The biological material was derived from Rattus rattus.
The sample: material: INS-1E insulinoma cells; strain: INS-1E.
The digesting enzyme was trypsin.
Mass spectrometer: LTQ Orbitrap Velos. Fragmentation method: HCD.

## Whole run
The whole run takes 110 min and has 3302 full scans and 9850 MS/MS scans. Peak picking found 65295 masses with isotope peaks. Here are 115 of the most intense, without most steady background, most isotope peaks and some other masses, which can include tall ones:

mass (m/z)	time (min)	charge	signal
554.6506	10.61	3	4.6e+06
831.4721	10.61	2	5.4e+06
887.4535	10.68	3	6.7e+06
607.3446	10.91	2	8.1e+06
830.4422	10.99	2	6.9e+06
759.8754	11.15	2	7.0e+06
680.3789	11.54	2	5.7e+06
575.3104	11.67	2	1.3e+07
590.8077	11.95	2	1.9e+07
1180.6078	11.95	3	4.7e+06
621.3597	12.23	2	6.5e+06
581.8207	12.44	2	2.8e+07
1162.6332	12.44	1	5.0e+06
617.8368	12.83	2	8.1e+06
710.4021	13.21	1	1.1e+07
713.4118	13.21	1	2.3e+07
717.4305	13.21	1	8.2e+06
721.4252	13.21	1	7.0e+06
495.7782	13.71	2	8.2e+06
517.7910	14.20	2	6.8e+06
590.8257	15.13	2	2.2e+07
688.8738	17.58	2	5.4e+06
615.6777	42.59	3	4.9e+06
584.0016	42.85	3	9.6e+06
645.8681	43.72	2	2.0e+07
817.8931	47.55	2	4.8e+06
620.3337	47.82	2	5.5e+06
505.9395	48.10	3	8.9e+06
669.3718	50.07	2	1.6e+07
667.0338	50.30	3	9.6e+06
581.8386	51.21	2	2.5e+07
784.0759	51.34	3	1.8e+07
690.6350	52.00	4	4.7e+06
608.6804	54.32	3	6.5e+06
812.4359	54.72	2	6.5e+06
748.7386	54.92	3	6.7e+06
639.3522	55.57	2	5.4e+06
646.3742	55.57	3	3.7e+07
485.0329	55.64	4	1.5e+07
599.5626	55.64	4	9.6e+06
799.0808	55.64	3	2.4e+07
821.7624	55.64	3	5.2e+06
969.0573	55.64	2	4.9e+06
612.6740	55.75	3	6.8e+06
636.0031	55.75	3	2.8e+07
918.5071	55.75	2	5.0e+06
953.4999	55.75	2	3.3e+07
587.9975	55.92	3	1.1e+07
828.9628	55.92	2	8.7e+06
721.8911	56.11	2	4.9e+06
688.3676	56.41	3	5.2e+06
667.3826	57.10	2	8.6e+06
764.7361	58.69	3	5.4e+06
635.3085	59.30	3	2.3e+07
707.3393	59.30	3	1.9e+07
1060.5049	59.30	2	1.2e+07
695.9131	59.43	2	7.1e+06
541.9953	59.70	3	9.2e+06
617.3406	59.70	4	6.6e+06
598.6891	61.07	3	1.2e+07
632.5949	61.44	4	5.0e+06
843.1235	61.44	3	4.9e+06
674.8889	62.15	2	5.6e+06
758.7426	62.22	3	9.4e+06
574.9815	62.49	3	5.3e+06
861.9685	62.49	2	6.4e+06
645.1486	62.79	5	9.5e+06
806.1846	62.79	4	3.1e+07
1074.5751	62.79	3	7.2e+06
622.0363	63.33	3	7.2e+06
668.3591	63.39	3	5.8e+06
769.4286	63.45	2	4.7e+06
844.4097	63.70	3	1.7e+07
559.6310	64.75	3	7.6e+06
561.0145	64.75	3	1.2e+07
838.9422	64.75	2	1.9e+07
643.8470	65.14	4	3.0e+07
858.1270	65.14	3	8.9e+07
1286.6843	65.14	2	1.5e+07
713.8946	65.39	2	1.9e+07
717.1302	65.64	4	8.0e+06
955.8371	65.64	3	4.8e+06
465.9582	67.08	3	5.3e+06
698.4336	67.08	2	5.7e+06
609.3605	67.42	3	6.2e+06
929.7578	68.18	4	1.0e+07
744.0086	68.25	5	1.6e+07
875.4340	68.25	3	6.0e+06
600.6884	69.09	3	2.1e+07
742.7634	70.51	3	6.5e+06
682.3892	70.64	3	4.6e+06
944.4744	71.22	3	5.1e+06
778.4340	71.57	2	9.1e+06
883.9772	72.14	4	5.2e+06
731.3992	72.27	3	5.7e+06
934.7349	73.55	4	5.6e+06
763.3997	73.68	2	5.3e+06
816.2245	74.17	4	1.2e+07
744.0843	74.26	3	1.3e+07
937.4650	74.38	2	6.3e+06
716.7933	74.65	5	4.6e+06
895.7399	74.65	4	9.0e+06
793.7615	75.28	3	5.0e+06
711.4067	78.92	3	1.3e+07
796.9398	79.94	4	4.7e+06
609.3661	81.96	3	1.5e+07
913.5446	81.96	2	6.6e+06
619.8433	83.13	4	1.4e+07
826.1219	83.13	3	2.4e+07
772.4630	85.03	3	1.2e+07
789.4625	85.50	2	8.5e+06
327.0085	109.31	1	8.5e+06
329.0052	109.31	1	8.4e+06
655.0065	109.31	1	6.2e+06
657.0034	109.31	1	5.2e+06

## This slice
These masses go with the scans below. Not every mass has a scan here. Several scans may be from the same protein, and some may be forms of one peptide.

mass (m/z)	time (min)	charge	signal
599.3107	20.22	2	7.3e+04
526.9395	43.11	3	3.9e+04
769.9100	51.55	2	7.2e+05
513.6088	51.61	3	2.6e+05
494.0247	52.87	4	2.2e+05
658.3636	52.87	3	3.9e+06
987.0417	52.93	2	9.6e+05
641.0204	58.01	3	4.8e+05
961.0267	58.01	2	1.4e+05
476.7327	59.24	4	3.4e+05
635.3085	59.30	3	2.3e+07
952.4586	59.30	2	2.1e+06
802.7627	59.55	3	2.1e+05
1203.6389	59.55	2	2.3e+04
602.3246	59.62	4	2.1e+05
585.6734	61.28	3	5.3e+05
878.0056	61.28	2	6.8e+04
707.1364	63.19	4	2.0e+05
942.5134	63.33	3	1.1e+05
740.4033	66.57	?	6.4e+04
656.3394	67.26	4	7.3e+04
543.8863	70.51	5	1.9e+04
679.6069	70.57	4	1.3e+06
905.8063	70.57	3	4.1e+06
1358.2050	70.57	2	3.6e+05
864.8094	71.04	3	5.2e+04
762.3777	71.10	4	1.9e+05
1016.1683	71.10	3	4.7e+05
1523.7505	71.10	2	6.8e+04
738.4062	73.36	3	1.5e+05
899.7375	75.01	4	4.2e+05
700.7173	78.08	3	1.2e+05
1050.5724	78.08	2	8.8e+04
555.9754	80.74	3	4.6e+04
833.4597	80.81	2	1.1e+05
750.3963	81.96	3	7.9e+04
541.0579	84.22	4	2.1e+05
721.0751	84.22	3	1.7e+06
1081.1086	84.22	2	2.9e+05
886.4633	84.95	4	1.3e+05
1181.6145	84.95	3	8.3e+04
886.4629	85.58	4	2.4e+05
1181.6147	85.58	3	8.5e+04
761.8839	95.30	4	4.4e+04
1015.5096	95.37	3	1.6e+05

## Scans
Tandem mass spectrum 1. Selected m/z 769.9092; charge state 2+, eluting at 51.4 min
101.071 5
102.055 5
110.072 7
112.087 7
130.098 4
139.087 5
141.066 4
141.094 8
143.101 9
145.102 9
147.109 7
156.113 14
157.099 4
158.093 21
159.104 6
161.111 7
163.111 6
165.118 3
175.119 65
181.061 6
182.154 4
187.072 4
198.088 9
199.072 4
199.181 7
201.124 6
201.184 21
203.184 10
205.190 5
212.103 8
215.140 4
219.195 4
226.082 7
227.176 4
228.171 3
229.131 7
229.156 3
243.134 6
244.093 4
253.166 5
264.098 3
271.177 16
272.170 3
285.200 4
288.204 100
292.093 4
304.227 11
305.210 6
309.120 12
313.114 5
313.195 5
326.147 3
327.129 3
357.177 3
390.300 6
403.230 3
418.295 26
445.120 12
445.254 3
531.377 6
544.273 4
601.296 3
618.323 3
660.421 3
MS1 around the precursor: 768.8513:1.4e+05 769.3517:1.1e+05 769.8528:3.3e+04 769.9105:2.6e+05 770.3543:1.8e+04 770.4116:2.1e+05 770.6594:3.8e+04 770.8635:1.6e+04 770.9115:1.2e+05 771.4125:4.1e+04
Candidate sequences:
#1 [+304.2054]-LLENM[+15.9949]QSDLR | confident, 99%
From: Protein MON2 homolog (Mon2, D3ZCG3, Rattus norvegicus)
Peak assignments: 288.204 [y2], 175.119 [y1], 418.295 [b1], 158.093 [y1-17], 271.177 [y2-17], 112.087 [immonium R-17], 226.082 [internal EN-18], 390.300 [a1], 243.134 [internal LE], 531.377 [b2], 305.210 [tag ion], 101.071 [immonium Q], 102.055 [immonium E], 244.093 [internal EN], 215.140 [internal LE-28], 403.230 [y3], 601.296 [y5-17], 660.421 [b3], 357.177 [internal LEN], 618.323 [y5]

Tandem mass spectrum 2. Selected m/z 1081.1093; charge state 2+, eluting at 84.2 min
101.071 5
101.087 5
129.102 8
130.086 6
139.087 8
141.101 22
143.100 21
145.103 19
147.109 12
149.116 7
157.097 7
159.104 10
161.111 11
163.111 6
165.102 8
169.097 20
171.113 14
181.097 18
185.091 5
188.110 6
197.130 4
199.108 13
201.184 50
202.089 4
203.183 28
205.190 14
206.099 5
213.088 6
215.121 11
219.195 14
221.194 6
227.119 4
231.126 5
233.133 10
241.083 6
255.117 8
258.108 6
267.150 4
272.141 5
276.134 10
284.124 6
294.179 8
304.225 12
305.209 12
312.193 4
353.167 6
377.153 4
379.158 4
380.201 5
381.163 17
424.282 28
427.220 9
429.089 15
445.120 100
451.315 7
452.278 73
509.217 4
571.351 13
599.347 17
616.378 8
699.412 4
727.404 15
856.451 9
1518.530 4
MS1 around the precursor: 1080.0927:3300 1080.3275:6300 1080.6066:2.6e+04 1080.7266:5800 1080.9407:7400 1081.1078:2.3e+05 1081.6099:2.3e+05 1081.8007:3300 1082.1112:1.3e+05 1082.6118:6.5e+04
Candidate sequences:
#1 [+304.2054]-FFQELPTLDPAFK[+304.2054] | fairly confident, 90%
From: Pyridoxal-dependent decarboxylase domain-containing protein 1 (Pdxdc1, A0A1W2Q6L1, Rattus norvegicus)
Peak assignments: 452.278 [b1], 424.282 [a1], 599.347 [b2], 727.404 [b3], 571.351 [a2], 305.209 [tag ion], 856.451 [b4], 427.220 [internal PTLD], 294.179 [internal LPT-18], 451.315 [y1], 284.124 [internal DPA], 101.071 [immonium Q], 699.412 [a3], 312.193 [internal LPT]

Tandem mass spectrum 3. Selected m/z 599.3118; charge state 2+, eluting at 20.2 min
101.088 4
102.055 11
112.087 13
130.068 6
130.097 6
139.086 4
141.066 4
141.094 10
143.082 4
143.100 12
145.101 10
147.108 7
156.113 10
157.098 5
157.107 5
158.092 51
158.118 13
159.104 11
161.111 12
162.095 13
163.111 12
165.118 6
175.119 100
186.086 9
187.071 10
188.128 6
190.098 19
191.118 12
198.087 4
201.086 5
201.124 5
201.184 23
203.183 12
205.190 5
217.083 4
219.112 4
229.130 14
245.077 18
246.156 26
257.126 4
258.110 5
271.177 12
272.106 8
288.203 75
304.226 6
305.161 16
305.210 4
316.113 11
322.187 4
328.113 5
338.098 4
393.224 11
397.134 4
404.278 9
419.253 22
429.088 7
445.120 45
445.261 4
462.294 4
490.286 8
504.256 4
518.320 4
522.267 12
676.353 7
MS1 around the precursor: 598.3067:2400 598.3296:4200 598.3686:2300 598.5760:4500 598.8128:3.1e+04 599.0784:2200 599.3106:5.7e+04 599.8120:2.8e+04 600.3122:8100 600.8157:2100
Candidate sequences:
#1 [+304.2054]-NAADEAFR | confident, 99%
From: Glycerol-3-phosphate acyltransferase 1, mitochondrial (Gpam, P97564, Rattus norvegicus)
Peak assignments: 175.119 [y1], 158.092 [y1-17], 419.253 [b1], 305.161 [y2-17], 112.087 [immonium R-17], 522.267 [y4], 393.224 [y3], 102.055 [immonium E], 316.113 [internal ADE], 490.286 [b2], 676.353 [b4], 258.110 [internal AAD], 157.107 [y1-18], 305.210 [tag ion], 322.187 [y2], 504.256 [y4-18], 462.294 [a2]

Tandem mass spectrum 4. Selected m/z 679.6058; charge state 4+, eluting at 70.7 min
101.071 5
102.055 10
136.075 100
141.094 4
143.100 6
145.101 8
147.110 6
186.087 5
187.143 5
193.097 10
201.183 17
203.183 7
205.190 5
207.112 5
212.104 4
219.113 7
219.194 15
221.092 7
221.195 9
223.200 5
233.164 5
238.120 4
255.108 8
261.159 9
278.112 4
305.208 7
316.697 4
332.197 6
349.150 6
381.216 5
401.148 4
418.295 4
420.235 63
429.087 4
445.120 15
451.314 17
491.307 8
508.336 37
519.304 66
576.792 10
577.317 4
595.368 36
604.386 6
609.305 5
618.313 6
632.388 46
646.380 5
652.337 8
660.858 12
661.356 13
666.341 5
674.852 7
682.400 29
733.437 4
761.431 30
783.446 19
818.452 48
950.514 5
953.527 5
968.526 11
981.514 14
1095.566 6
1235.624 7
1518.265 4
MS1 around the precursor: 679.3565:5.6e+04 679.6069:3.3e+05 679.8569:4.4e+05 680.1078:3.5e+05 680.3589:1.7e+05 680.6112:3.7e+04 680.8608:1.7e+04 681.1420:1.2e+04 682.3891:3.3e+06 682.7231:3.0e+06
Candidate sequences:
#1 [+304.2054]-DVLEGYNGTIFAYGQTSSGK[+304.2054] | confident, 99%
From: Kinesin-1 heavy chain (Kif5b, Q2PQA9, Rattus norvegicus) (or a close relative)
Peak assignments: 136.075 [immonium Y], 519.304 [b2], 420.235 [b1], 818.452 [b5], 632.388 [b3], 508.336 [y2], 595.368 [y3], 761.431 [b4], 682.400 [y4], 783.446 [y5], 451.314 [y1], 981.514 [b6], 968.526 [y7], 193.097 [internal GY-28], 102.055 [immonium E], 261.159 [internal IF], 491.307 [a2], 1235.624 [b9-18], 221.092 [internal GY], 305.208 [tag ion], 219.113 [internal FA], 349.150 [internal YGQ], 332.197 [internal IFA], 186.087 [internal GQ], 950.514 [y7-18], 953.527 [a6], 233.164 [internal IF-28], 101.071 [immonium Q], 666.341 [y10-18^2], 278.112 [internal YN], 733.437 [a4]

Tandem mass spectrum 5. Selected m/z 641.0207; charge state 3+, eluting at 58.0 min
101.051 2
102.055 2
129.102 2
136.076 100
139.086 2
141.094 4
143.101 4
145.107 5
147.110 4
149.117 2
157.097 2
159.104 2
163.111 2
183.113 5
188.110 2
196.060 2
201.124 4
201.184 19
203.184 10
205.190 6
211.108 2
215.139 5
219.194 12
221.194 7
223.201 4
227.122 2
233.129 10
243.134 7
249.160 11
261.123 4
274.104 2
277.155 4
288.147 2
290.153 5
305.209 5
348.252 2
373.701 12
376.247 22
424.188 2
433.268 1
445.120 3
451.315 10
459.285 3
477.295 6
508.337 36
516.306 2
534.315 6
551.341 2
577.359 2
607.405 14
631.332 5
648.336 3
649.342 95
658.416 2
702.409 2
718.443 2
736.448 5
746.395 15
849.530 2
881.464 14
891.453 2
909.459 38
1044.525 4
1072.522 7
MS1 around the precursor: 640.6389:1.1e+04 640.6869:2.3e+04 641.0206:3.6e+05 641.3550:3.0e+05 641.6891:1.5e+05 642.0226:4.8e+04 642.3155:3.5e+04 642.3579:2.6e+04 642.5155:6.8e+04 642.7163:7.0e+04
Candidate sequences:
#1 [+304.2054]-ATGDPYYLEVGK[+304.2054] | confident, 99%
From: alpha-1,2-Mannosidase (Edem3, A0A8I6AKY3, Rattus norvegicus)
Peak assignments: 136.076 [immonium Y], 649.342 [b4], 909.459 [b6], 508.337 [y2], 376.247 [b1], 746.395 [b5], 881.464 [a6], 607.405 [y3], 249.160 [internal YL-28], 451.315 [y1], 233.129 [internal PY-28], 243.134 [internal LE], 1072.522 [b7], 534.315 [b3], 477.295 [b2], 215.139 [internal LE-28], 305.209 [tag ion], 736.448 [y4], 631.332 [b4-18], 1044.525 [a7], 277.155 [internal YL], 261.123 [internal PY], 459.285 [b2-18], 274.104 [internal TGD], 102.055 [immonium E], 849.530 [y5], 348.252 [a1], 516.306 [b3-18], 718.443 [y4-18], 129.102 [internal VG-28], 891.453 [b6-18], 424.188 [internal PYY], 157.097 [internal VG]

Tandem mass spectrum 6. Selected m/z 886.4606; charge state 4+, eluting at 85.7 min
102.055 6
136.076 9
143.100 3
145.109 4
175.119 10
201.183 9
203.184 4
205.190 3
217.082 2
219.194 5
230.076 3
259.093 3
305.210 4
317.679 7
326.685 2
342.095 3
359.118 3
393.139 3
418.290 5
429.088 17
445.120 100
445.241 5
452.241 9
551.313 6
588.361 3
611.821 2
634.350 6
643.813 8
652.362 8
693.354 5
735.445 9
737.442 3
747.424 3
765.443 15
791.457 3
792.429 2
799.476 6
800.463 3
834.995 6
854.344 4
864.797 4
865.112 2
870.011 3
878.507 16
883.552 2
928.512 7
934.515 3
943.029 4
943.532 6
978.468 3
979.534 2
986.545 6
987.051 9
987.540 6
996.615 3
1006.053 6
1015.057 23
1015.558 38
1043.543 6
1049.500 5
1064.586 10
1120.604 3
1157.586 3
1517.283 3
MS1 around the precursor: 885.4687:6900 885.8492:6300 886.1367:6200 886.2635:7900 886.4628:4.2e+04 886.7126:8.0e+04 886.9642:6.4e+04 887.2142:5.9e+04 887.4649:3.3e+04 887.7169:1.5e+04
Candidate sequences:
#1 [+304.2054]-M[+15.9949]VTLYDNEEVGSESAQGAQSLLTELILRR | confident, 99%
From: Aspartyl aminopeptidase (Dnpep, A6JW17, Rattus norvegicus)
Peak assignments: 1015.558 [y19^2 M+1], 1015.057 [y19^2], 878.507 [y16^2], 765.443 [b4], 1064.586 [y20^2], 175.119 [y1], 136.076 [immonium Y], 735.445 [y13^2], 987.051 [y18^2 M+1], 452.241 [b1], 652.362 [b3], 928.512 [b5], 834.995 [y15^2], 799.476 [y14^2], 943.532 [y17^2 M+1], 987.540 [y18^2 M+2], 551.313 [b2], 102.055 [immonium E], 634.350 [b3-18], 1006.053 [y19-18^2], 1043.543 [b6], 986.545 [y18^2], 305.210 [tag ion], 943.029 [y17^2], 1157.586 [b7], 934.515 [y17-17^2], 1120.604 [y21-17^2], 996.615 [y8-17], 870.011 [y16-17^2], 393.139 [internal YDN], 588.361 [b3-64], 747.424 [b4-18], 359.118 [internal DNE], 979.534 [b6-64], 883.552 [y7-17]

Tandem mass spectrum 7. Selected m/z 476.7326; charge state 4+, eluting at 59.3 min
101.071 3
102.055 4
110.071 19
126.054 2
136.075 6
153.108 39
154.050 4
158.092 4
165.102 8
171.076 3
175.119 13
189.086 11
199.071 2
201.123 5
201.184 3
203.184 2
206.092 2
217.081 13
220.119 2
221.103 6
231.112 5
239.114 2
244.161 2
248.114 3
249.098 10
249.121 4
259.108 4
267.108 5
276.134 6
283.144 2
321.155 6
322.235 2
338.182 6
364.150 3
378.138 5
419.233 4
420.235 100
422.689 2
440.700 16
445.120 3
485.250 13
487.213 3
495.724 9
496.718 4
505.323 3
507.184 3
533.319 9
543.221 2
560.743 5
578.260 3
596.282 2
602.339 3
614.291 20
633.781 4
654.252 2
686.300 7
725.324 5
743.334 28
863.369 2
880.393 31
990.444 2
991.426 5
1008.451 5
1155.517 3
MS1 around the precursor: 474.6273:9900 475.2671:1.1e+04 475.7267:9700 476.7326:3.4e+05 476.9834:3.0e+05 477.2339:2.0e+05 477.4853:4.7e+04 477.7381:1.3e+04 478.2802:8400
Candidate sequences:
#1 [+304.2054]-DISEFQHEEFYR | confident, 99%
From: Heat shock protein 75 kDa, mitochondrial (Trap1, Q5XHZ0, Rattus norvegicus)
Peak assignments: 420.235 [b1], 880.393 [y6], 743.334 [y5], 614.291 [y4], 110.071 [immonium H], 440.700 [y6^2], 175.119 [y1], 217.081 [internal SE], 485.250 [y3], 189.086 [internal SE-28], 249.098 [internal HE-18], 495.724 [y7-18^2], 533.319 [b2], 686.300 [y10^2], 136.075 [immonium Y], 338.182 [y2], 321.155 [y2-17], 276.134 [internal FQ], 1008.451 [y7], 201.123 [internal IS], 267.108 [internal HE], 725.324 [y5-18], 991.426 [y7-17], 102.055 [immonium E], 633.781 [y9-18^2], 158.092 [y1-17], 1155.517 [y8], 602.339 [b3-18], 101.071 [immonium Q], 578.260 [y8^2], 364.150 [internal SEF], 505.323 [a2], 990.444 [y7-18], 863.369 [y6-17], 199.071 [internal SE-18], 543.221 [internal HEEF], 239.114 [internal HE-28], 596.282 [y4-18]

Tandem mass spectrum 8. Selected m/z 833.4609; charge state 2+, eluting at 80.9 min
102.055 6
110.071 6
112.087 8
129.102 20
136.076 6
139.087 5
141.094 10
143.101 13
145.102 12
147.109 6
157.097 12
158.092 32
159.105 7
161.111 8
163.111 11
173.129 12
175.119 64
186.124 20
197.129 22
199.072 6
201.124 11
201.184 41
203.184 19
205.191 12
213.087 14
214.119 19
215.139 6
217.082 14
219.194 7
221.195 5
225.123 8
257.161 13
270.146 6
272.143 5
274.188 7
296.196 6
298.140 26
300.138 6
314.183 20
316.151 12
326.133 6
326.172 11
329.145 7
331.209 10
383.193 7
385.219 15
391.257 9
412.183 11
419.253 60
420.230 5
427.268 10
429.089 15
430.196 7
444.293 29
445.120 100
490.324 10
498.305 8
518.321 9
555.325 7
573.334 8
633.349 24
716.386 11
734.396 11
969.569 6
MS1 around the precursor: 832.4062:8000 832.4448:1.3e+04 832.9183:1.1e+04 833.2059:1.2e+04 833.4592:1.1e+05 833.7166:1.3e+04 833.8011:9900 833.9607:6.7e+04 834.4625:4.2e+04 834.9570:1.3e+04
Candidate sequences:
#1 [+304.2054]-NVDTVLM[+15.9949]ELGVR | confident, 99%
From: Exocyst complex component 5 (Exoc5, P97878, Rattus norvegicus)
Peak assignments: 175.119 [y1], 419.253 [b1], 158.092 [y1-17], 444.293 [y4], 298.140 [internal VDT-18], 633.349 [b3], 314.183 [y3-17], 257.161 [y2-17], 316.151 [internal VDT], 734.396 [b4], 716.386 [b4-18], 331.209 [y3], 427.268 [y4-17], 490.324 [a2], 518.321 [b2], 391.257 [a1], 112.087 [immonium R-17], 573.334 [y5], 555.325 [y5-18], 274.188 [y2], 102.055 [immonium E], 969.569 [y9-64]

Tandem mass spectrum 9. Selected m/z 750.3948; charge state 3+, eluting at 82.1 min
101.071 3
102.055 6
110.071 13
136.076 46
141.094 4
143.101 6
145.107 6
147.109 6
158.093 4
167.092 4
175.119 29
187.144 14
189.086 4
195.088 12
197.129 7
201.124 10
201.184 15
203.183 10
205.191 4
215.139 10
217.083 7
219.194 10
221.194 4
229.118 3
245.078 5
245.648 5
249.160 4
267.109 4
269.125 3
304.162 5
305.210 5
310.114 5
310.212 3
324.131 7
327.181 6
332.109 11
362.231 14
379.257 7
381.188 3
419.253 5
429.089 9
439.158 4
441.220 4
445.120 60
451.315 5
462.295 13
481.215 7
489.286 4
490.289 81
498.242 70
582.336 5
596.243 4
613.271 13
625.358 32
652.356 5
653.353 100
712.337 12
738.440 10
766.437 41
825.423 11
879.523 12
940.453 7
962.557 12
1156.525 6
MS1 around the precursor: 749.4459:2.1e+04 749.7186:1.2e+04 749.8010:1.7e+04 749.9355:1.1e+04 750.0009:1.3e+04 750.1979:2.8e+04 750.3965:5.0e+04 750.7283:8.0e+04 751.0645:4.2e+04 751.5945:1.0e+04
Candidate sequences:
#1 [+304.2054]-GQYILTLSEDIVDGHER | confident, 99%
From: Histone acetyltransferase KAT5 (Kat5, Q99MK2, Rattus norvegicus)
Peak assignments: 653.353 [b3], 490.289 [b2], 498.242 [y4], 136.076 [immonium Y], 766.437 [b4], 625.358 [a3], 175.119 [y1], 187.144 [internal LT-28], 362.231 [b1], 462.295 [a2], 110.071 [immonium H], 613.271 [y5], 712.337 [y6], 879.523 [b5], 195.088 [internal GH], 962.557 [b6-18], 332.109 [internal SED], 825.423 [y7], 738.440 [a4], 201.124 [internal LS], 215.139 [internal LT], 197.129 [internal LT-18], 217.083 [internal SE], 940.453 [y8], 324.131 [internal GHE], 481.215 [y4-17], 1156.525 [y10], 102.055 [immonium E], 245.078 [internal ED], 310.114 [internal DGH], 305.210 [tag ion], 304.162 [y2], 439.158 [internal DGHE], 596.243 [y5-17], 189.086 [internal SE-28], 267.109 [internal HE], 167.092 [internal GH-28], 158.093 [y1-17], 441.220 [y3], 101.071 [immonium Q], 229.118 [internal DI]

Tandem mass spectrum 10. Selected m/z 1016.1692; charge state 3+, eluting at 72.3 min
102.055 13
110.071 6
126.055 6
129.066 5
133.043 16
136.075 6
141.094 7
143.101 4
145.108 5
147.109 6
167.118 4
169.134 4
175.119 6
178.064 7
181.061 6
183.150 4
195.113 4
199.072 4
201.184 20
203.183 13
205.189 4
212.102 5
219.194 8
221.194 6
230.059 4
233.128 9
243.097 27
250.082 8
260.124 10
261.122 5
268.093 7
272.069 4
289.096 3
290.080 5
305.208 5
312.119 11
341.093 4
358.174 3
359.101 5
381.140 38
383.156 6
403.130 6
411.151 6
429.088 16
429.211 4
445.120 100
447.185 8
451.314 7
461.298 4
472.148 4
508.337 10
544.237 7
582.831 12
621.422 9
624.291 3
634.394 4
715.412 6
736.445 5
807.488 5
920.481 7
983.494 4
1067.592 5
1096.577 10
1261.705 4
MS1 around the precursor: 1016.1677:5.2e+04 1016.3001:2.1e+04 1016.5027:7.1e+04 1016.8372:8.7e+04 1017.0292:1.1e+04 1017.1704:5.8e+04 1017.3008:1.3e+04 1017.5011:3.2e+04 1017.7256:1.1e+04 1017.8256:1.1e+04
Candidate sequences:
#1 [+42.0106]-AEC[+57.0215]C[+57.0215]VPVC[+57.0215]QRPIC[+57.0215]IPPPYADLGK[+304.2054] | fairly confident, 90%
From: Non-selective voltage-gated ion channel VDAC2 (Vdac2, P81155, Rattus norvegicus)
Peak assignments: 243.097 [b2], 133.043 [immonium C(cam)], 102.055 [immonium E], 582.831 [y8^2], 508.337 [y2], 621.422 [y3], 451.314 [y1], 136.075 [immonium Y], 403.130 [b3], 305.208 [tag ion], 736.445 [y4], 807.488 [y5], 1067.592 [y7], 1261.705 [y9]

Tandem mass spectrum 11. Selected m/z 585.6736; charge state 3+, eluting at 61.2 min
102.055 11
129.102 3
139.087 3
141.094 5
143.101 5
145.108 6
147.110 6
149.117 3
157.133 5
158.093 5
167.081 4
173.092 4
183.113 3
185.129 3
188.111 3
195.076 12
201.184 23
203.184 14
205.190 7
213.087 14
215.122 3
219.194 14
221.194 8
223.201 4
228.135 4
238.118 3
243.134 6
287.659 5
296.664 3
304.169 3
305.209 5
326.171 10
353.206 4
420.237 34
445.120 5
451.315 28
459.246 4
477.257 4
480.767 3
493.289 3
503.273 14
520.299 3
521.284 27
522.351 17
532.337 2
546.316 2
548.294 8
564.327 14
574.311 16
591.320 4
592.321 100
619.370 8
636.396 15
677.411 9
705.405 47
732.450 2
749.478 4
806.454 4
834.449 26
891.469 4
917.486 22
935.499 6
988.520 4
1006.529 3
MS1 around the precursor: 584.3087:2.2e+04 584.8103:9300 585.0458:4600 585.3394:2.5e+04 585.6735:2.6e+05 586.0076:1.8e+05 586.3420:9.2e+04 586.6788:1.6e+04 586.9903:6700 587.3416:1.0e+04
Candidate sequences:
#1 [+304.2054]-DTALETALNAK[+304.2054] | confident, 99%
From: SWI/SNF-related matrix-associated actin-dependent regulator of chromatin subfamily A member 4 (Smarca4, Q8K1P7, Rattus norvegicus)
Peak assignments: 592.321 [b3], 705.405 [b4], 420.237 [b1], 451.315 [y1], 521.284 [b2], 834.449 [b5], 917.486 [b6-18], 522.351 [y2], 574.311 [b3-18], 636.396 [y3], 503.273 [b2-18], 564.327 [a3], 102.055 [immonium E], 677.411 [a4], 619.370 [y3-17], 935.499 [b6], 243.134 [internal LE], 305.209 [tag ion], 157.133 [internal AL-28], 749.478 [y4], 173.092 [internal TA], 228.135 [internal LN], 988.520 [b7-18], 806.454 [a5], 1006.529 [b7], 493.289 [a2], 185.129 [internal AL], 732.450 [y4-17]

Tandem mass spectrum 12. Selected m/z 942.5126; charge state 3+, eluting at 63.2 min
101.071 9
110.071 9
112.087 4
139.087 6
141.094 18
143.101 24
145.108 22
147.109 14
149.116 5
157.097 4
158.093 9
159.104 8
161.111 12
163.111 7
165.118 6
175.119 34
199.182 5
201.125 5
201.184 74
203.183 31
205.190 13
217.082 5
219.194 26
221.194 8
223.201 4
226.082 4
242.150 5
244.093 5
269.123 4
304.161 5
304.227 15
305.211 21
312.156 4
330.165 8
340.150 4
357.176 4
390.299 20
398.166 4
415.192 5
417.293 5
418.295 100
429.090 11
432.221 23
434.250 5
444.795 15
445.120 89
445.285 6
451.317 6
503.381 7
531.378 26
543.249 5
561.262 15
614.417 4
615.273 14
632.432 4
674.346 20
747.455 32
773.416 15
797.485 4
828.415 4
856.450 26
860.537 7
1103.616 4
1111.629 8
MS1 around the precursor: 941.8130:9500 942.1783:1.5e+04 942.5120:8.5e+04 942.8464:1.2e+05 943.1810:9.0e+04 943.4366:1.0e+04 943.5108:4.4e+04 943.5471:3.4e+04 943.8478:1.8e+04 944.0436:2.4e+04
Candidate sequences:
#1 [+304.2054]-LITDLQDQNQK[+304.2054]M[+15.9949]VLEQER | confident, 99%
From: Kinesin-1 heavy chain (Kif5b, Q2PQA9, Rattus norvegicus)
Peak assignments: 418.295 [b1], 175.119 [y1], 747.455 [b4], 531.378 [b2], 856.450 [y7-64], 432.221 [y3], 305.211 [tag ion], 674.346 [y5], 390.299 [a1], 561.262 [y4], 773.416 [y6], 158.093 [y1-17], 101.071 [immonium Q], 330.165 [internal ITD], 503.381 [a2], 860.537 [b5], 415.192 [y3-17], 543.249 [y4-18], 304.161 [y2], 312.156 [internal ITD-18], 112.087 [immonium R-17], 1103.616 [b7], 614.417 [b3-18], 632.432 [b3], 357.176 [internal DLQ]

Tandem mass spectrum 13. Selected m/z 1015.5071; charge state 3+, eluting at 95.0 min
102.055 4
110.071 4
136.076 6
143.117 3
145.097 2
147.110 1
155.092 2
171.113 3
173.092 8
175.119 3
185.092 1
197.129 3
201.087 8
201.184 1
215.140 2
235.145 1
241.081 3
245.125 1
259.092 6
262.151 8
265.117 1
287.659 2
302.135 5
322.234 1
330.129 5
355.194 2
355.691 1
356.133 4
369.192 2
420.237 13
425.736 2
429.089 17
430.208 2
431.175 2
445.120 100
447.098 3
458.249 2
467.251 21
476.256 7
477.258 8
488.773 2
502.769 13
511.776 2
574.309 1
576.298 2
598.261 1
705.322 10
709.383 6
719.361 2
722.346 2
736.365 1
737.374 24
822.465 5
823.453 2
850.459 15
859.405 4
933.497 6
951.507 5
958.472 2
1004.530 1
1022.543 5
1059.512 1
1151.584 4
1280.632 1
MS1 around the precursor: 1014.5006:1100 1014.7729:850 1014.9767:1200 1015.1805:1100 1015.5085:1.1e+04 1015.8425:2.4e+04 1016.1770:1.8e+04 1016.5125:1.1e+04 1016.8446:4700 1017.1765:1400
Candidate sequences:
#1 [+304.2054]-DGPYITAEEAVAVYTTTVHW[+31.9898]LESR | fairly confident, 85%
From: Pre-mRNA-processing-splicing factor 8 (Prpf8, G3V6H2, Rattus norvegicus)
Peak assignments: 737.374 [b4], 850.459 [b5], 420.237 [b1], 705.322 [y5-17], 262.151 [y2], 477.258 [b2], 136.076 [immonium Y], 709.383 [a4], 933.497 [b6-18], 822.465 [a5], 951.507 [b6], 330.129 [internal AEE], 302.135 [internal TAE], 1022.543 [b7], 859.405 [y6], 110.071 [immonium H], 102.055 [immonium E], 1151.584 [b8], 175.119 [y1], 722.346 [y5], 958.472 [y7], 430.208 [y6^2], 719.361 [b4-18], 431.175 [internal TAEE], 1059.512 [y8], 574.309 [b3], 245.125 [y2-17], 1004.530 [b7-18], 1280.632 [b9], 598.261 [internal HW[+31.9898]LE]

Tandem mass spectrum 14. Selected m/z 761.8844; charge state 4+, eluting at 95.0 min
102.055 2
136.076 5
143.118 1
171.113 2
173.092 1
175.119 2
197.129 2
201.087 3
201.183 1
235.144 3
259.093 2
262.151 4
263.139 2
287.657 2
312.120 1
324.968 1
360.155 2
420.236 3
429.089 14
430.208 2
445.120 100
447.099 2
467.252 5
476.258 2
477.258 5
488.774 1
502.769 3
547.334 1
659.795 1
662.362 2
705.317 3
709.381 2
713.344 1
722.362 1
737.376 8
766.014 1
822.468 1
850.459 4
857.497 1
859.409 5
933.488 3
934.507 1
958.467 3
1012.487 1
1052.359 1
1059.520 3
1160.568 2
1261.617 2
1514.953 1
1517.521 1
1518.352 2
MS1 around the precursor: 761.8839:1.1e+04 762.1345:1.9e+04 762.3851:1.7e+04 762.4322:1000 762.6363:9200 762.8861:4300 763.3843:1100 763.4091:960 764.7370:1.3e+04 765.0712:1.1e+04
The same neutral mass as scan 13, in a different charge state and at about the same time. The peaks in common include scan 13's b4, b5, y1, y2, y6, y6^2, y7 and y8.
Candidate sequences:
#1 [+304.2054]-DGPYITAEEAVAVYTTTVHW[+31.9898]LESR | fairly confident, 85%
From: Pre-mRNA-processing-splicing factor 8 (Prpf8, G3V6H2, Rattus norvegicus)
Peak assignments: 737.376 [b4], 859.409 [y6], 136.076 [immonium Y], 477.258 [b2], 262.151 [y2], 850.459 [b5], 420.236 [b1], 705.317 [y5-17], 933.488 [b6-18], 958.467 [y7], 1059.520 [y8], 1160.568 [y9], 1261.617 [y10], 709.381 [a4], 430.208 [y6^2], 102.055 [immonium E], 175.119 [y1], 822.468 [a5], 934.507 [b6-18 M+1]

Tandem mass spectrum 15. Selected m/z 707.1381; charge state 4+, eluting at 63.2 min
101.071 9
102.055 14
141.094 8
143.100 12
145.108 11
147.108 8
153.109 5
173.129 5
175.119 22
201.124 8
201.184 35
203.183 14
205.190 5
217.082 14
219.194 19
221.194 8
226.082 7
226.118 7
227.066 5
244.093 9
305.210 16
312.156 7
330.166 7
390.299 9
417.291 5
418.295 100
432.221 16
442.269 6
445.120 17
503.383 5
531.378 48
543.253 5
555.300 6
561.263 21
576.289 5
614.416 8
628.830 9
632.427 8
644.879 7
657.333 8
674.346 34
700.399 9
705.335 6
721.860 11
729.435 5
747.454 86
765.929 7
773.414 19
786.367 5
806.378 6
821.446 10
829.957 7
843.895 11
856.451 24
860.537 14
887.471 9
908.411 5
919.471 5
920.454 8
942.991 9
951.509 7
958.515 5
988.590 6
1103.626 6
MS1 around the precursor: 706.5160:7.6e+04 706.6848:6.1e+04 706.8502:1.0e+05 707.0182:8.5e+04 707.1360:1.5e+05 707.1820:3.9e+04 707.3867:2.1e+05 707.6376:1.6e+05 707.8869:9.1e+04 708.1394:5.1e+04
Same neutral mass as scan 12, at another charge and at about the same time. Shared peaks include that scan's b4, b5, b7, y1, y3, y4, y5 and y6.
Candidate sequences:
#1 [+304.2054]-LITDLQDQNQK[+304.2054]M[+15.9949]VLEQER | confident, 99%
From: Kinesin-1 heavy chain (Kif5b, Q2PQA9, Rattus norvegicus)
Peak assignments: 418.295 [b1], 747.454 [b4], 531.378 [b2], 674.346 [y5], 856.451 [y7-64], 175.119 [y1], 561.263 [y4], 773.414 [y6], 305.210 [tag ion], 432.221 [y3], 217.082 [internal TD], 860.537 [b5], 102.055 [immonium E], 101.071 [immonium Q], 244.093 [internal QD], 887.471 [y12-64^2], 390.299 [a1], 632.427 [b3], 920.454 [y7], 614.416 [b3-18], 312.156 [internal ITD-18], 330.166 [internal ITD], 1103.626 [b7], 988.590 [b6], 503.383 [a2], 919.471 [y12^2], 543.253 [y4-18], 729.435 [b4-18]

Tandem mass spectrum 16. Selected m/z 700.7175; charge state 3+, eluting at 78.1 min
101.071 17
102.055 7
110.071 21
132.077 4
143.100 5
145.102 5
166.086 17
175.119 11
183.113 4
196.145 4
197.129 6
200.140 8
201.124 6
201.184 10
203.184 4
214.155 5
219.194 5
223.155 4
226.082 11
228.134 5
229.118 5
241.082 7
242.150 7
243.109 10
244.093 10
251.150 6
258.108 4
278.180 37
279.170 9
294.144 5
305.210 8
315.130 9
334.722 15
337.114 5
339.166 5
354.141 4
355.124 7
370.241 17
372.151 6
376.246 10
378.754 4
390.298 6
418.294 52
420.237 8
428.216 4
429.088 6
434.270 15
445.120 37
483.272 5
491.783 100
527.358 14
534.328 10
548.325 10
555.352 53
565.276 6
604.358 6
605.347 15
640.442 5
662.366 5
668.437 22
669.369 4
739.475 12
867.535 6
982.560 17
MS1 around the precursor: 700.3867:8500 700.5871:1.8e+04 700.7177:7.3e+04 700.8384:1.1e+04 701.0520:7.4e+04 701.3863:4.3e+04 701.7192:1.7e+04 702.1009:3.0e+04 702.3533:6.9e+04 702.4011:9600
Candidate sequences:
#1 [+304.2054]-LHIAQDINQENLQLF | confident, 99%
From: Protein NDRG3 (Ndrg3, Q6AYR2, Rattus norvegicus)
Peak assignments: 491.783 [b6^2], 555.352 [b2], 418.294 [b1], 278.180 [b2^2], 668.437 [b3], 110.071 [immonium H], 982.560 [b6], 370.241 [b4^2], 101.071 [immonium Q], 166.086 [y1], 334.722 [b3^2], 434.270 [b5^2], 605.347 [b8^2], 527.358 [a2], 739.475 [b4], 243.109 [internal NQ], 244.093 [internal QD], 548.325 [b7^2], 315.130 [internal AQD], 279.170 [y2], 200.140 [internal IN-28], 305.210 [tag ion], 242.150 [internal LQ], 102.055 [immonium E], 390.298 [a1], 201.124 [internal DI-28], 251.150 [internal HI], 867.535 [b5], 372.151 [internal NQE], 640.442 [a3], 483.272 [b6-17^2], 228.134 [internal IN], 229.118 [internal DI], 214.155 [internal LQ-28], 428.216 [internal IAQD], 354.141 [internal NQE-18], 258.108 [internal QE], 223.155 [internal HI-28], 669.369 [b9^2]

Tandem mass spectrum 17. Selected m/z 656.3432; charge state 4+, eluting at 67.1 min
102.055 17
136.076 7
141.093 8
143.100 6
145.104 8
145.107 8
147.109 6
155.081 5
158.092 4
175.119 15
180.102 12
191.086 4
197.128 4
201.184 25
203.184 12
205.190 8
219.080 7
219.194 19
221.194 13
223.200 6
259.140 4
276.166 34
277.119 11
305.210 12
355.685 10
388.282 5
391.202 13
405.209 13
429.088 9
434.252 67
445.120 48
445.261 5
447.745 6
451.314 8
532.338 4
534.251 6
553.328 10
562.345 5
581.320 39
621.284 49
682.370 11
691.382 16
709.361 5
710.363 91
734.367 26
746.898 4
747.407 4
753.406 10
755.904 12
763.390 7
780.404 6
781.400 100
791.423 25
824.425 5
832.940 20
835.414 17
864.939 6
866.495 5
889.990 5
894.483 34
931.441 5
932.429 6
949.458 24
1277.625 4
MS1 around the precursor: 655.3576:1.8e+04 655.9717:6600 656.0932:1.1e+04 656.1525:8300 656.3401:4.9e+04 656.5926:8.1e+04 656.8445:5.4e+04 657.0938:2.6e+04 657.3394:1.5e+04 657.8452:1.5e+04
Candidate sequences:
#1 [+304.2054]-EFEALM[+15.9949]AEK[+304.2054]NTLSEETR | confident, 99%
From: Golgin B1 (Golgb1, G3V6A8, Rattus norvegicus)
Peak assignments: 781.400 [b4], 710.363 [b3], 434.252 [b1], 621.284 [y5], 581.320 [b2], 276.166 [y2], 894.483 [b5], 734.367 [y6], 791.423 [y11^2], 949.458 [y8], 832.940 [y12-64^2], 102.055 [immonium E], 835.414 [y7], 691.382 [y9^2], 175.119 [y1], 405.209 [y3], 305.210 [tag ion], 755.904 [y10^2], 682.370 [a3], 277.119 [internal FE], 753.406 [a4], 553.328 [a2], 763.390 [b4-18], 219.080 [internal M[+15.9949]A], 864.939 [y12^2], 932.429 [y8-17], 534.251 [y4], 866.495 [a5], 931.441 [y8-18], 562.345 [internal EK[+304.2054]], 259.140 [y2-17], 158.092 [y1-17], 747.407 [y10-18^2 M+1], 746.898 [y10-18^2], 191.086 [internal M[+15.9949]A-28]

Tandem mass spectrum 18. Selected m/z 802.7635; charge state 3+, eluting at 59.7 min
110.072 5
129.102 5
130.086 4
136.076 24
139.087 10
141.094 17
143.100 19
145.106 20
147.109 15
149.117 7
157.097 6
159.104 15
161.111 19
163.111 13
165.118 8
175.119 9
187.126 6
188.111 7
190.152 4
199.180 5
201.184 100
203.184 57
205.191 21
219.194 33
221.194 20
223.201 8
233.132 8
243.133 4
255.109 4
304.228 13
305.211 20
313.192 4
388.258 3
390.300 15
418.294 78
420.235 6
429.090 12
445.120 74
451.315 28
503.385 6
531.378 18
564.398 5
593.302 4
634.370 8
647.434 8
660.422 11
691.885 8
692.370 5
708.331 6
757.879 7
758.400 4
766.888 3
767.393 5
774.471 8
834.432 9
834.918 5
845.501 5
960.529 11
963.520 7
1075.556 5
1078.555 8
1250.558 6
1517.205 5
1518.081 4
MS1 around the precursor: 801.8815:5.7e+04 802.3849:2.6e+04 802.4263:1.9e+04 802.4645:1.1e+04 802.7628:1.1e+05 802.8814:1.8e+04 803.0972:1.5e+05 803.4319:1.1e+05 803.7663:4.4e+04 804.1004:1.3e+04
Candidate sequences:
#1 [+304.2054]-LLENADDREATYM[+15.9949]LK[+304.2054] | confident, 99%
From: Ephexin-1 (Ngef, Q5BKC9, Rattus norvegicus)
Peak assignments: 418.294 [b1], 451.315 [y1], 136.076 [immonium Y], 305.211 [tag ion], 531.378 [b2], 390.300 [a1], 660.422 [b3], 960.529 [b6], 647.434 [y3-64], 774.471 [b4], 757.879 [b11-18^2], 503.385 [a2], 564.398 [y2], 1075.556 [b7], 767.393 [b11^2 M+1], 845.501 [b5], 766.888 [b11^2]

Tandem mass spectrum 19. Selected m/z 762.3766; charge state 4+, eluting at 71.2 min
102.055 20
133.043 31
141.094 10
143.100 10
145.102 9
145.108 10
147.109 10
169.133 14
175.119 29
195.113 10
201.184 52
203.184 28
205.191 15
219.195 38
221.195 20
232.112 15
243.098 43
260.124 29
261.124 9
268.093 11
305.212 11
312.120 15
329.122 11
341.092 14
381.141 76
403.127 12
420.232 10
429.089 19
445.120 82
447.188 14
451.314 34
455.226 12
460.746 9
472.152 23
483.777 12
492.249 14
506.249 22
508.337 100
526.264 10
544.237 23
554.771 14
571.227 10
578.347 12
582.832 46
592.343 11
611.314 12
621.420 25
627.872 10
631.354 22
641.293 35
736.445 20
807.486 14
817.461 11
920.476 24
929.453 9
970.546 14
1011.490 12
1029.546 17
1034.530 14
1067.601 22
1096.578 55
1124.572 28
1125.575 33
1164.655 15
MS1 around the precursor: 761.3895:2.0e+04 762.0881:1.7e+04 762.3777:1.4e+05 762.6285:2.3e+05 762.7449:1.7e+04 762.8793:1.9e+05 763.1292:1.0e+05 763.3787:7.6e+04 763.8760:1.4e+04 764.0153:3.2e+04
Same neutral mass as scan 10, in a different charge state. The peaks in common include scan 10's b3, y1, y2, y3, y4, y5, y7 and y8^2.
Candidate sequences:
#1 [+42.0106]-AEC[+57.0215]C[+57.0215]VPVC[+57.0215]QRPIC[+57.0215]IPPPYADLGK[+304.2054] | confident, 99%
From: Non-selective voltage-gated ion channel VDAC2 (Vdac2, P81155, Rattus norvegicus)
Peak assignments: 508.337 [y2], 582.832 [y8^2], 243.098 [b2], 641.293 [internal PPPYAD], 451.314 [y1], 133.043 [immonium C(cam)], 621.420 [y3], 544.237 [internal PPYAD], 1067.601 [y7], 631.354 [y9^2], 102.055 [immonium E], 736.445 [y4], 1164.655 [y8], 807.486 [y5], 970.546 [y6], 447.188 [internal PYAD], 403.127 [b3], 455.226 [internal PPPY], 305.212 [tag ion], 526.264 [internal PPPYA]

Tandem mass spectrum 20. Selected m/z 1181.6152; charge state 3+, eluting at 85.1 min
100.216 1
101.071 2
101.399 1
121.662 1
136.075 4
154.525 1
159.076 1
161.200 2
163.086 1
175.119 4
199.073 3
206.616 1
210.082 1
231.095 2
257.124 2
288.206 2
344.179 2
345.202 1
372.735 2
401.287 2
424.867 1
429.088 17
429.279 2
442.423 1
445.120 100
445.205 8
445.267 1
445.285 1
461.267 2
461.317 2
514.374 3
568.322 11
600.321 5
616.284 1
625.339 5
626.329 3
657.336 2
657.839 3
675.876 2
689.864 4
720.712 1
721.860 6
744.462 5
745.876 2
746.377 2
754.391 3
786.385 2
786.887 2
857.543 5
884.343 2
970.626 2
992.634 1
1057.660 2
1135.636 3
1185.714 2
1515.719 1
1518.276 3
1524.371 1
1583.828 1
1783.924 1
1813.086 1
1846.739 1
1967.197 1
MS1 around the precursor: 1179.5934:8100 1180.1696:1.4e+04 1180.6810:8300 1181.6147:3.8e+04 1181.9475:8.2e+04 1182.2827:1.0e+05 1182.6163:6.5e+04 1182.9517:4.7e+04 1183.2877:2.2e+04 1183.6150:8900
Candidate sequences:
#1 [+304.2054]-RM[+15.9949]VTLYDNEEVGSESAQGAQSLLTELILR | confident, 99%
From: Aspartyl aminopeptidase (Dnpep, A6JW17, Rattus norvegicus)
Peak assignments: 721.860 [b9^2], 744.462 [y6], 600.321 [b7^2], 857.543 [y7], 136.075 [immonium Y], 175.119 [y1], 514.374 [y4], 1135.636 [b7-64], 657.839 [b8^2 M+1], 429.279 [y7^2], 786.887 [b10^2 M+1], 257.124 [internal AQG], 461.317 [b1], 1057.660 [y9], 288.206 [y2], 372.735 [y6^2], 344.179 [internal LTE], 657.336 [b8^2], 786.385 [b10^2], 101.071 [immonium Q], 1185.714 [y10], 401.287 [y3], 970.626 [y8], 345.202 [b3-18^2]

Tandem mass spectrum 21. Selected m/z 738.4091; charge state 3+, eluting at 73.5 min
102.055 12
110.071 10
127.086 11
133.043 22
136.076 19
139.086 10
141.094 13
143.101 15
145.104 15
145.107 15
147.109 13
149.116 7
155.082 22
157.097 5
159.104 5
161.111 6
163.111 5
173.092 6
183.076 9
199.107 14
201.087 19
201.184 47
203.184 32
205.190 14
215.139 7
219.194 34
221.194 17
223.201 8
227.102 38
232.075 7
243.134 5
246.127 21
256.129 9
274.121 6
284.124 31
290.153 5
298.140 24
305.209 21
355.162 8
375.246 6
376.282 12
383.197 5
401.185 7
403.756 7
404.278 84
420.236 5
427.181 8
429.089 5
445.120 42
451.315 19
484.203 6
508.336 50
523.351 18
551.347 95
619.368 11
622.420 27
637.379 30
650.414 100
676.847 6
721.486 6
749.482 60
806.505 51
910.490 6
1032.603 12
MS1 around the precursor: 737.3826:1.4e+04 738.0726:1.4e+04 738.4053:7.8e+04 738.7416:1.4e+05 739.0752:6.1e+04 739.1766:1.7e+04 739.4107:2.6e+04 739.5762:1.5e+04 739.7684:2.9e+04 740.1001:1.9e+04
Candidate sequences:
#1 [+304.2054]-VFVVGPEAEAC[+57.0215]LEGK[+304.2054] | confident, 99%
From: Splicing factor, arginine/serine-rich 19 (Scaf1, Q63624, Rattus norvegicus)
Peak assignments: 650.414 [b3], 551.347 [b2], 404.278 [b1], 749.482 [b4], 806.505 [b5], 508.336 [y2], 227.102 [internal PE], 284.124 [internal GPE], 637.379 [y3], 622.420 [a3], 298.140 [internal PEA], 133.043 [immonium C(cam)], 155.082 [internal GP], 246.127 [internal C[+57.0215]L-28], 305.209 [tag ion], 201.087 [internal EA], 451.315 [y1], 523.351 [a2], 199.107 [internal PE-28], 102.055 [immonium E], 376.282 [a1], 1032.603 [b7], 127.086 [internal GP-28], 619.368 [y3-18], 183.076 [internal EA-18], 427.181 [internal PEAE], 355.162 [internal GPEA], 232.075 [internal AC[+57.0215]], 215.139 [internal LE-28], 173.092 [internal EA-28], 910.490 [y5], 274.121 [internal C[+57.0215]L], 721.486 [a4], 243.134 [internal LE], 157.097 [internal VG]

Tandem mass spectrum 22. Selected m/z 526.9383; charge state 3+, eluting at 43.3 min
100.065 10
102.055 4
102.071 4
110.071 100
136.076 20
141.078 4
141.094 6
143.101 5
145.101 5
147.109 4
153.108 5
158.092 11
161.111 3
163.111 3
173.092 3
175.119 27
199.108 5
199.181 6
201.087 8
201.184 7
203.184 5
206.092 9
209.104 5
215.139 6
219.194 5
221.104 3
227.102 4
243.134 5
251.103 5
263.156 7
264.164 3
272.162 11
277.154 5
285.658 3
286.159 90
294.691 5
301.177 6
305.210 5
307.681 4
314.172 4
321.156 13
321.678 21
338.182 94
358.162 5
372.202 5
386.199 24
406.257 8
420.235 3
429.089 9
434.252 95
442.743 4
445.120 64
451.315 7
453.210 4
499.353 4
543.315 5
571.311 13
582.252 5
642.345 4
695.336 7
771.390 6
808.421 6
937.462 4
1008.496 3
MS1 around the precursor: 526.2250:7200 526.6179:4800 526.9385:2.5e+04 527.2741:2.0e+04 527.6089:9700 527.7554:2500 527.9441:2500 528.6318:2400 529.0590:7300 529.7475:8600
Candidate sequences:
#1 [+304.2054]-EHAELIEDYR | confident, 99%
From: [histone H3]-lysine(4) N-methyltransferase (Kmt2c, A0ABK0LYY3, Rattus norvegicus)
Peak assignments: 110.071 [immonium H], 434.252 [b1], 338.182 [y2], 286.159 [b2^2], 175.119 [y1], 386.199 [b4^2], 321.678 [b3^2], 136.076 [immonium Y], 571.311 [b2], 321.156 [y2-17], 158.092 [y1-17], 201.087 [internal AE], 406.257 [a1], 695.336 [y5], 215.139 [internal EL-28], 808.421 [y6], 771.390 [b4], 543.315 [a2], 243.134 [internal EL], 277.154 [b2-18^2], 358.162 [internal IED], 582.252 [y4], 209.104 [internal HA], 305.210 [tag ion], 937.462 [y7], 102.055 [immonium E], 314.172 [internal AEL], 442.743 [b5^2], 453.210 [y3], 642.345 [b3], 227.102 [y3^2], 173.092 [internal AE-28], 1008.496 [y8]

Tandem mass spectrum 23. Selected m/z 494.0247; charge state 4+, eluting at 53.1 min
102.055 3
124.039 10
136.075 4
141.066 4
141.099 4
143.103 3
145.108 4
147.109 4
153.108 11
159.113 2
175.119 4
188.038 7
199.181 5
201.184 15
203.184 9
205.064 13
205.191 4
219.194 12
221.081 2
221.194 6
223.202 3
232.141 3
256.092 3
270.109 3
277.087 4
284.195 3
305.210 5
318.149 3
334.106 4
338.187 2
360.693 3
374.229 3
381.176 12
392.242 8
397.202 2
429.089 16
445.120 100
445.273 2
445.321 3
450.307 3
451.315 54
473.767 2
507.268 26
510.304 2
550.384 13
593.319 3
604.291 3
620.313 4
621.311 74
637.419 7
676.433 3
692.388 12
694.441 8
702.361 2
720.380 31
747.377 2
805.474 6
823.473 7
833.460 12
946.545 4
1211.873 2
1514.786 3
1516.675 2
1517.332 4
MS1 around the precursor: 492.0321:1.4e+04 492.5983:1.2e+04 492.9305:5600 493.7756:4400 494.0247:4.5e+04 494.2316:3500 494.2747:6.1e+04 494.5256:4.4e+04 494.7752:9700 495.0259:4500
Candidate sequences:
#1 [+304.2054]-SDNVLLGM[+15.9949]EGSVK[+304.2054] | confident, 99%
From: Serine/threonine-protein kinase PAK 2 (Pak2, Q64303, Rattus norvegicus)
Peak assignments: 621.311 [b3], 451.315 [y1], 720.380 [b4], 507.268 [b2], 550.384 [y2], 205.064 [internal GM[+15.9949]], 692.388 [a4], 833.460 [b5], 392.242 [b1], 694.441 [y4], 637.419 [y3], 823.473 [y5], 805.474 [y5-18], 305.210 [tag ion], 334.106 [internal GM[+15.9949]E], 277.087 [internal M[+15.9949]E], 946.545 [b6], 676.433 [y4-18], 593.319 [a3], 284.195 [internal LLG], 604.291 [b3-17], 318.149 [internal LGM[+15.9949]], 102.055 [immonium E], 702.361 [b4-18]

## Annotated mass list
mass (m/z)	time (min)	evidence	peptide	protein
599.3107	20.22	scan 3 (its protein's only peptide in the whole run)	[+304.2054]-NAADEAFR	Gpam (rests on one peptide)
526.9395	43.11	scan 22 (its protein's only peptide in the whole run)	[+304.2054]-EHAELIEDYR	Kmt2c (rests on one peptide)
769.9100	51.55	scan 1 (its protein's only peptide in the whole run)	[+304.2054]-LLENM[+15.9949]QSDLR	Mon2 (rests on one peptide)
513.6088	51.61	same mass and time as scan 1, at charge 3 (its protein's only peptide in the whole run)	[+304.2054]-LLENM[+15.9949]QSDLR	Mon2 (rests on one peptide)
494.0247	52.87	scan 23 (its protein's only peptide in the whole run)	[+304.2054]-SDNVLLGM[+15.9949]EGSVK[+304.2054]	Pak2 (rests on one peptide)
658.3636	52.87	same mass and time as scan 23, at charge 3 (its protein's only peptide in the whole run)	[+304.2054]-SDNVLLGM[+15.9949]EGSVK[+304.2054]	Pak2 (rests on one peptide)
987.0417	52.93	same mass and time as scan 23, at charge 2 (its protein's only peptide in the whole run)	[+304.2054]-SDNVLLGM[+15.9949]EGSVK[+304.2054]	Pak2 (rests on one peptide)
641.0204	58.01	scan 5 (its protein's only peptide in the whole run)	[+304.2054]-ATGDPYYLEVGK[+304.2054]	Edem3 (rests on one peptide)
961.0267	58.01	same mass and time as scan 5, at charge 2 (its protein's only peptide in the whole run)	[+304.2054]-ATGDPYYLEVGK[+304.2054]	Edem3 (rests on one peptide)
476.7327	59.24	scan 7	[+304.2054]-DISEFQHEEFYR	Trap1
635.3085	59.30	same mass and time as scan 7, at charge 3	[+304.2054]-DISEFQHEEFYR	Trap1
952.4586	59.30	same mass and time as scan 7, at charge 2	[+304.2054]-DISEFQHEEFYR	Trap1
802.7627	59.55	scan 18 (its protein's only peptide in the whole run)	[+304.2054]-LLENADDREATYM[+15.9949]LK[+304.2054]	Ngef (rests on one peptide)
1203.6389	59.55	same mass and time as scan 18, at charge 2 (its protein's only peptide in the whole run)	[+304.2054]-LLENADDREATYM[+15.9949]LK[+304.2054]	Ngef (rests on one peptide)
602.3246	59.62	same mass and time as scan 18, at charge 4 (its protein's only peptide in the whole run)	[+304.2054]-LLENADDREATYM[+15.9949]LK[+304.2054]	Ngef (rests on one peptide)
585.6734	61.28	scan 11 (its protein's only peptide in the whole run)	[+304.2054]-DTALETALNAK[+304.2054]	Smarca4 (rests on one peptide)
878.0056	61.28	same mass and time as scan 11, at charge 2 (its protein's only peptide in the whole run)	[+304.2054]-DTALETALNAK[+304.2054]	Smarca4 (rests on one peptide)
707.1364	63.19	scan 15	[+304.2054]-LITDLQDQNQK[+304.2054]M[+15.9949]VLEQER	Kif5b
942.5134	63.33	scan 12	[+304.2054]-LITDLQDQNQK[+304.2054]M[+15.9949]VLEQER	Kif5b
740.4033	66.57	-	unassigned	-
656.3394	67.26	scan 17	[+304.2054]-EFEALM[+15.9949]AEK[+304.2054]NTLSEETR	Golgb1
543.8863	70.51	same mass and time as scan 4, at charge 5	[+304.2054]-DVLEGYNGTIFAYGQTSSGK[+304.2054]	Kif5b (or a close relative)
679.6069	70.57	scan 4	[+304.2054]-DVLEGYNGTIFAYGQTSSGK[+304.2054]	Kif5b (or a close relative)
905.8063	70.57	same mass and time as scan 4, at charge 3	[+304.2054]-DVLEGYNGTIFAYGQTSSGK[+304.2054]	Kif5b (or a close relative)
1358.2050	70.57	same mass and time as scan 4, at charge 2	[+304.2054]-DVLEGYNGTIFAYGQTSSGK[+304.2054]	Kif5b (or a close relative)
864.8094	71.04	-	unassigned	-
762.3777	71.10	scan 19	[+42.0106]-AEC[+57.0215]C[+57.0215]VPVC[+57.0215]QRPIC[+57.0215]IPPPYADLGK[+304.2054]	Vdac2
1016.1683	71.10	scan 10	[+42.0106]-AEC[+57.0215]C[+57.0215]VPVC[+57.0215]QRPIC[+57.0215]IPPPYADLGK[+304.2054]	Vdac2
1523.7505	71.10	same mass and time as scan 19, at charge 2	[+42.0106]-AEC[+57.0215]C[+57.0215]VPVC[+57.0215]QRPIC[+57.0215]IPPPYADLGK[+304.2054]	Vdac2
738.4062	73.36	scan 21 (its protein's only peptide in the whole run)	[+304.2054]-VFVVGPEAEAC[+57.0215]LEGK[+304.2054]	Scaf1 (rests on one peptide)
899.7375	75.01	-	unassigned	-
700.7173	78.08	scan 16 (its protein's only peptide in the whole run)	[+304.2054]-LHIAQDINQENLQLF	Ndrg3 (rests on one peptide)
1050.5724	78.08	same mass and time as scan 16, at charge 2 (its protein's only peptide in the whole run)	[+304.2054]-LHIAQDINQENLQLF	Ndrg3 (rests on one peptide)
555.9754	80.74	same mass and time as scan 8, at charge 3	[+304.2054]-NVDTVLM[+15.9949]ELGVR	Exoc5
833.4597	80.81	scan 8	[+304.2054]-NVDTVLM[+15.9949]ELGVR	Exoc5
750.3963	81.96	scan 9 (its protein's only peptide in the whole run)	[+304.2054]-GQYILTLSEDIVDGHER	Kat5 (rests on one peptide)
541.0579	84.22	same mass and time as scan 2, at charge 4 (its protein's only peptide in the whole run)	[+304.2054]-FFQELPTLDPAFK[+304.2054]	Pdxdc1 (rests on one peptide)
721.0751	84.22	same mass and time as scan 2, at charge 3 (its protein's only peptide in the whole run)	[+304.2054]-FFQELPTLDPAFK[+304.2054]	Pdxdc1 (rests on one peptide)
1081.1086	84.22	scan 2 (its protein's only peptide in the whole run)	[+304.2054]-FFQELPTLDPAFK[+304.2054]	Pdxdc1 (rests on one peptide)
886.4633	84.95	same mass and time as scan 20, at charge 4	[+304.2054]-RM[+15.9949]VTLYDNEEVGSESAQGAQSLLTELILR	Dnpep
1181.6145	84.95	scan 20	[+304.2054]-RM[+15.9949]VTLYDNEEVGSESAQGAQSLLTELILR	Dnpep
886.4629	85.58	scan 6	[+304.2054]-M[+15.9949]VTLYDNEEVGSESAQGAQSLLTELILRR	Dnpep
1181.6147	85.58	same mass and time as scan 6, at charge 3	[+304.2054]-M[+15.9949]VTLYDNEEVGSESAQGAQSLLTELILRR	Dnpep
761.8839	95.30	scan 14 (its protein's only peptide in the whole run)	[+304.2054]-DGPYITAEEAVAVYTTTVHW[+31.9898]LESR	Prpf8 (rests on one peptide)
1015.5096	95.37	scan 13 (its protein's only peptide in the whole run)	[+304.2054]-DGPYITAEEAVAVYTTTVHW[+31.9898]LESR	Prpf8 (rests on one peptide)

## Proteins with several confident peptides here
- Scans 4, 12 and 15: 2 peptides of Kinesin-1 heavy chain (Kif5b, Q2PQA9, Rattus norvegicus). These scans cover residues 72-91 and 729-746 of its 963 residues. 1 of the peptides could also come from a close relative.
- Scans 6 and 20: 2 peptides of Aspartyl aminopeptidase (Dnpep, A6JW17, Rattus norvegicus). These scans cover residues 298-327 of its 480 residues.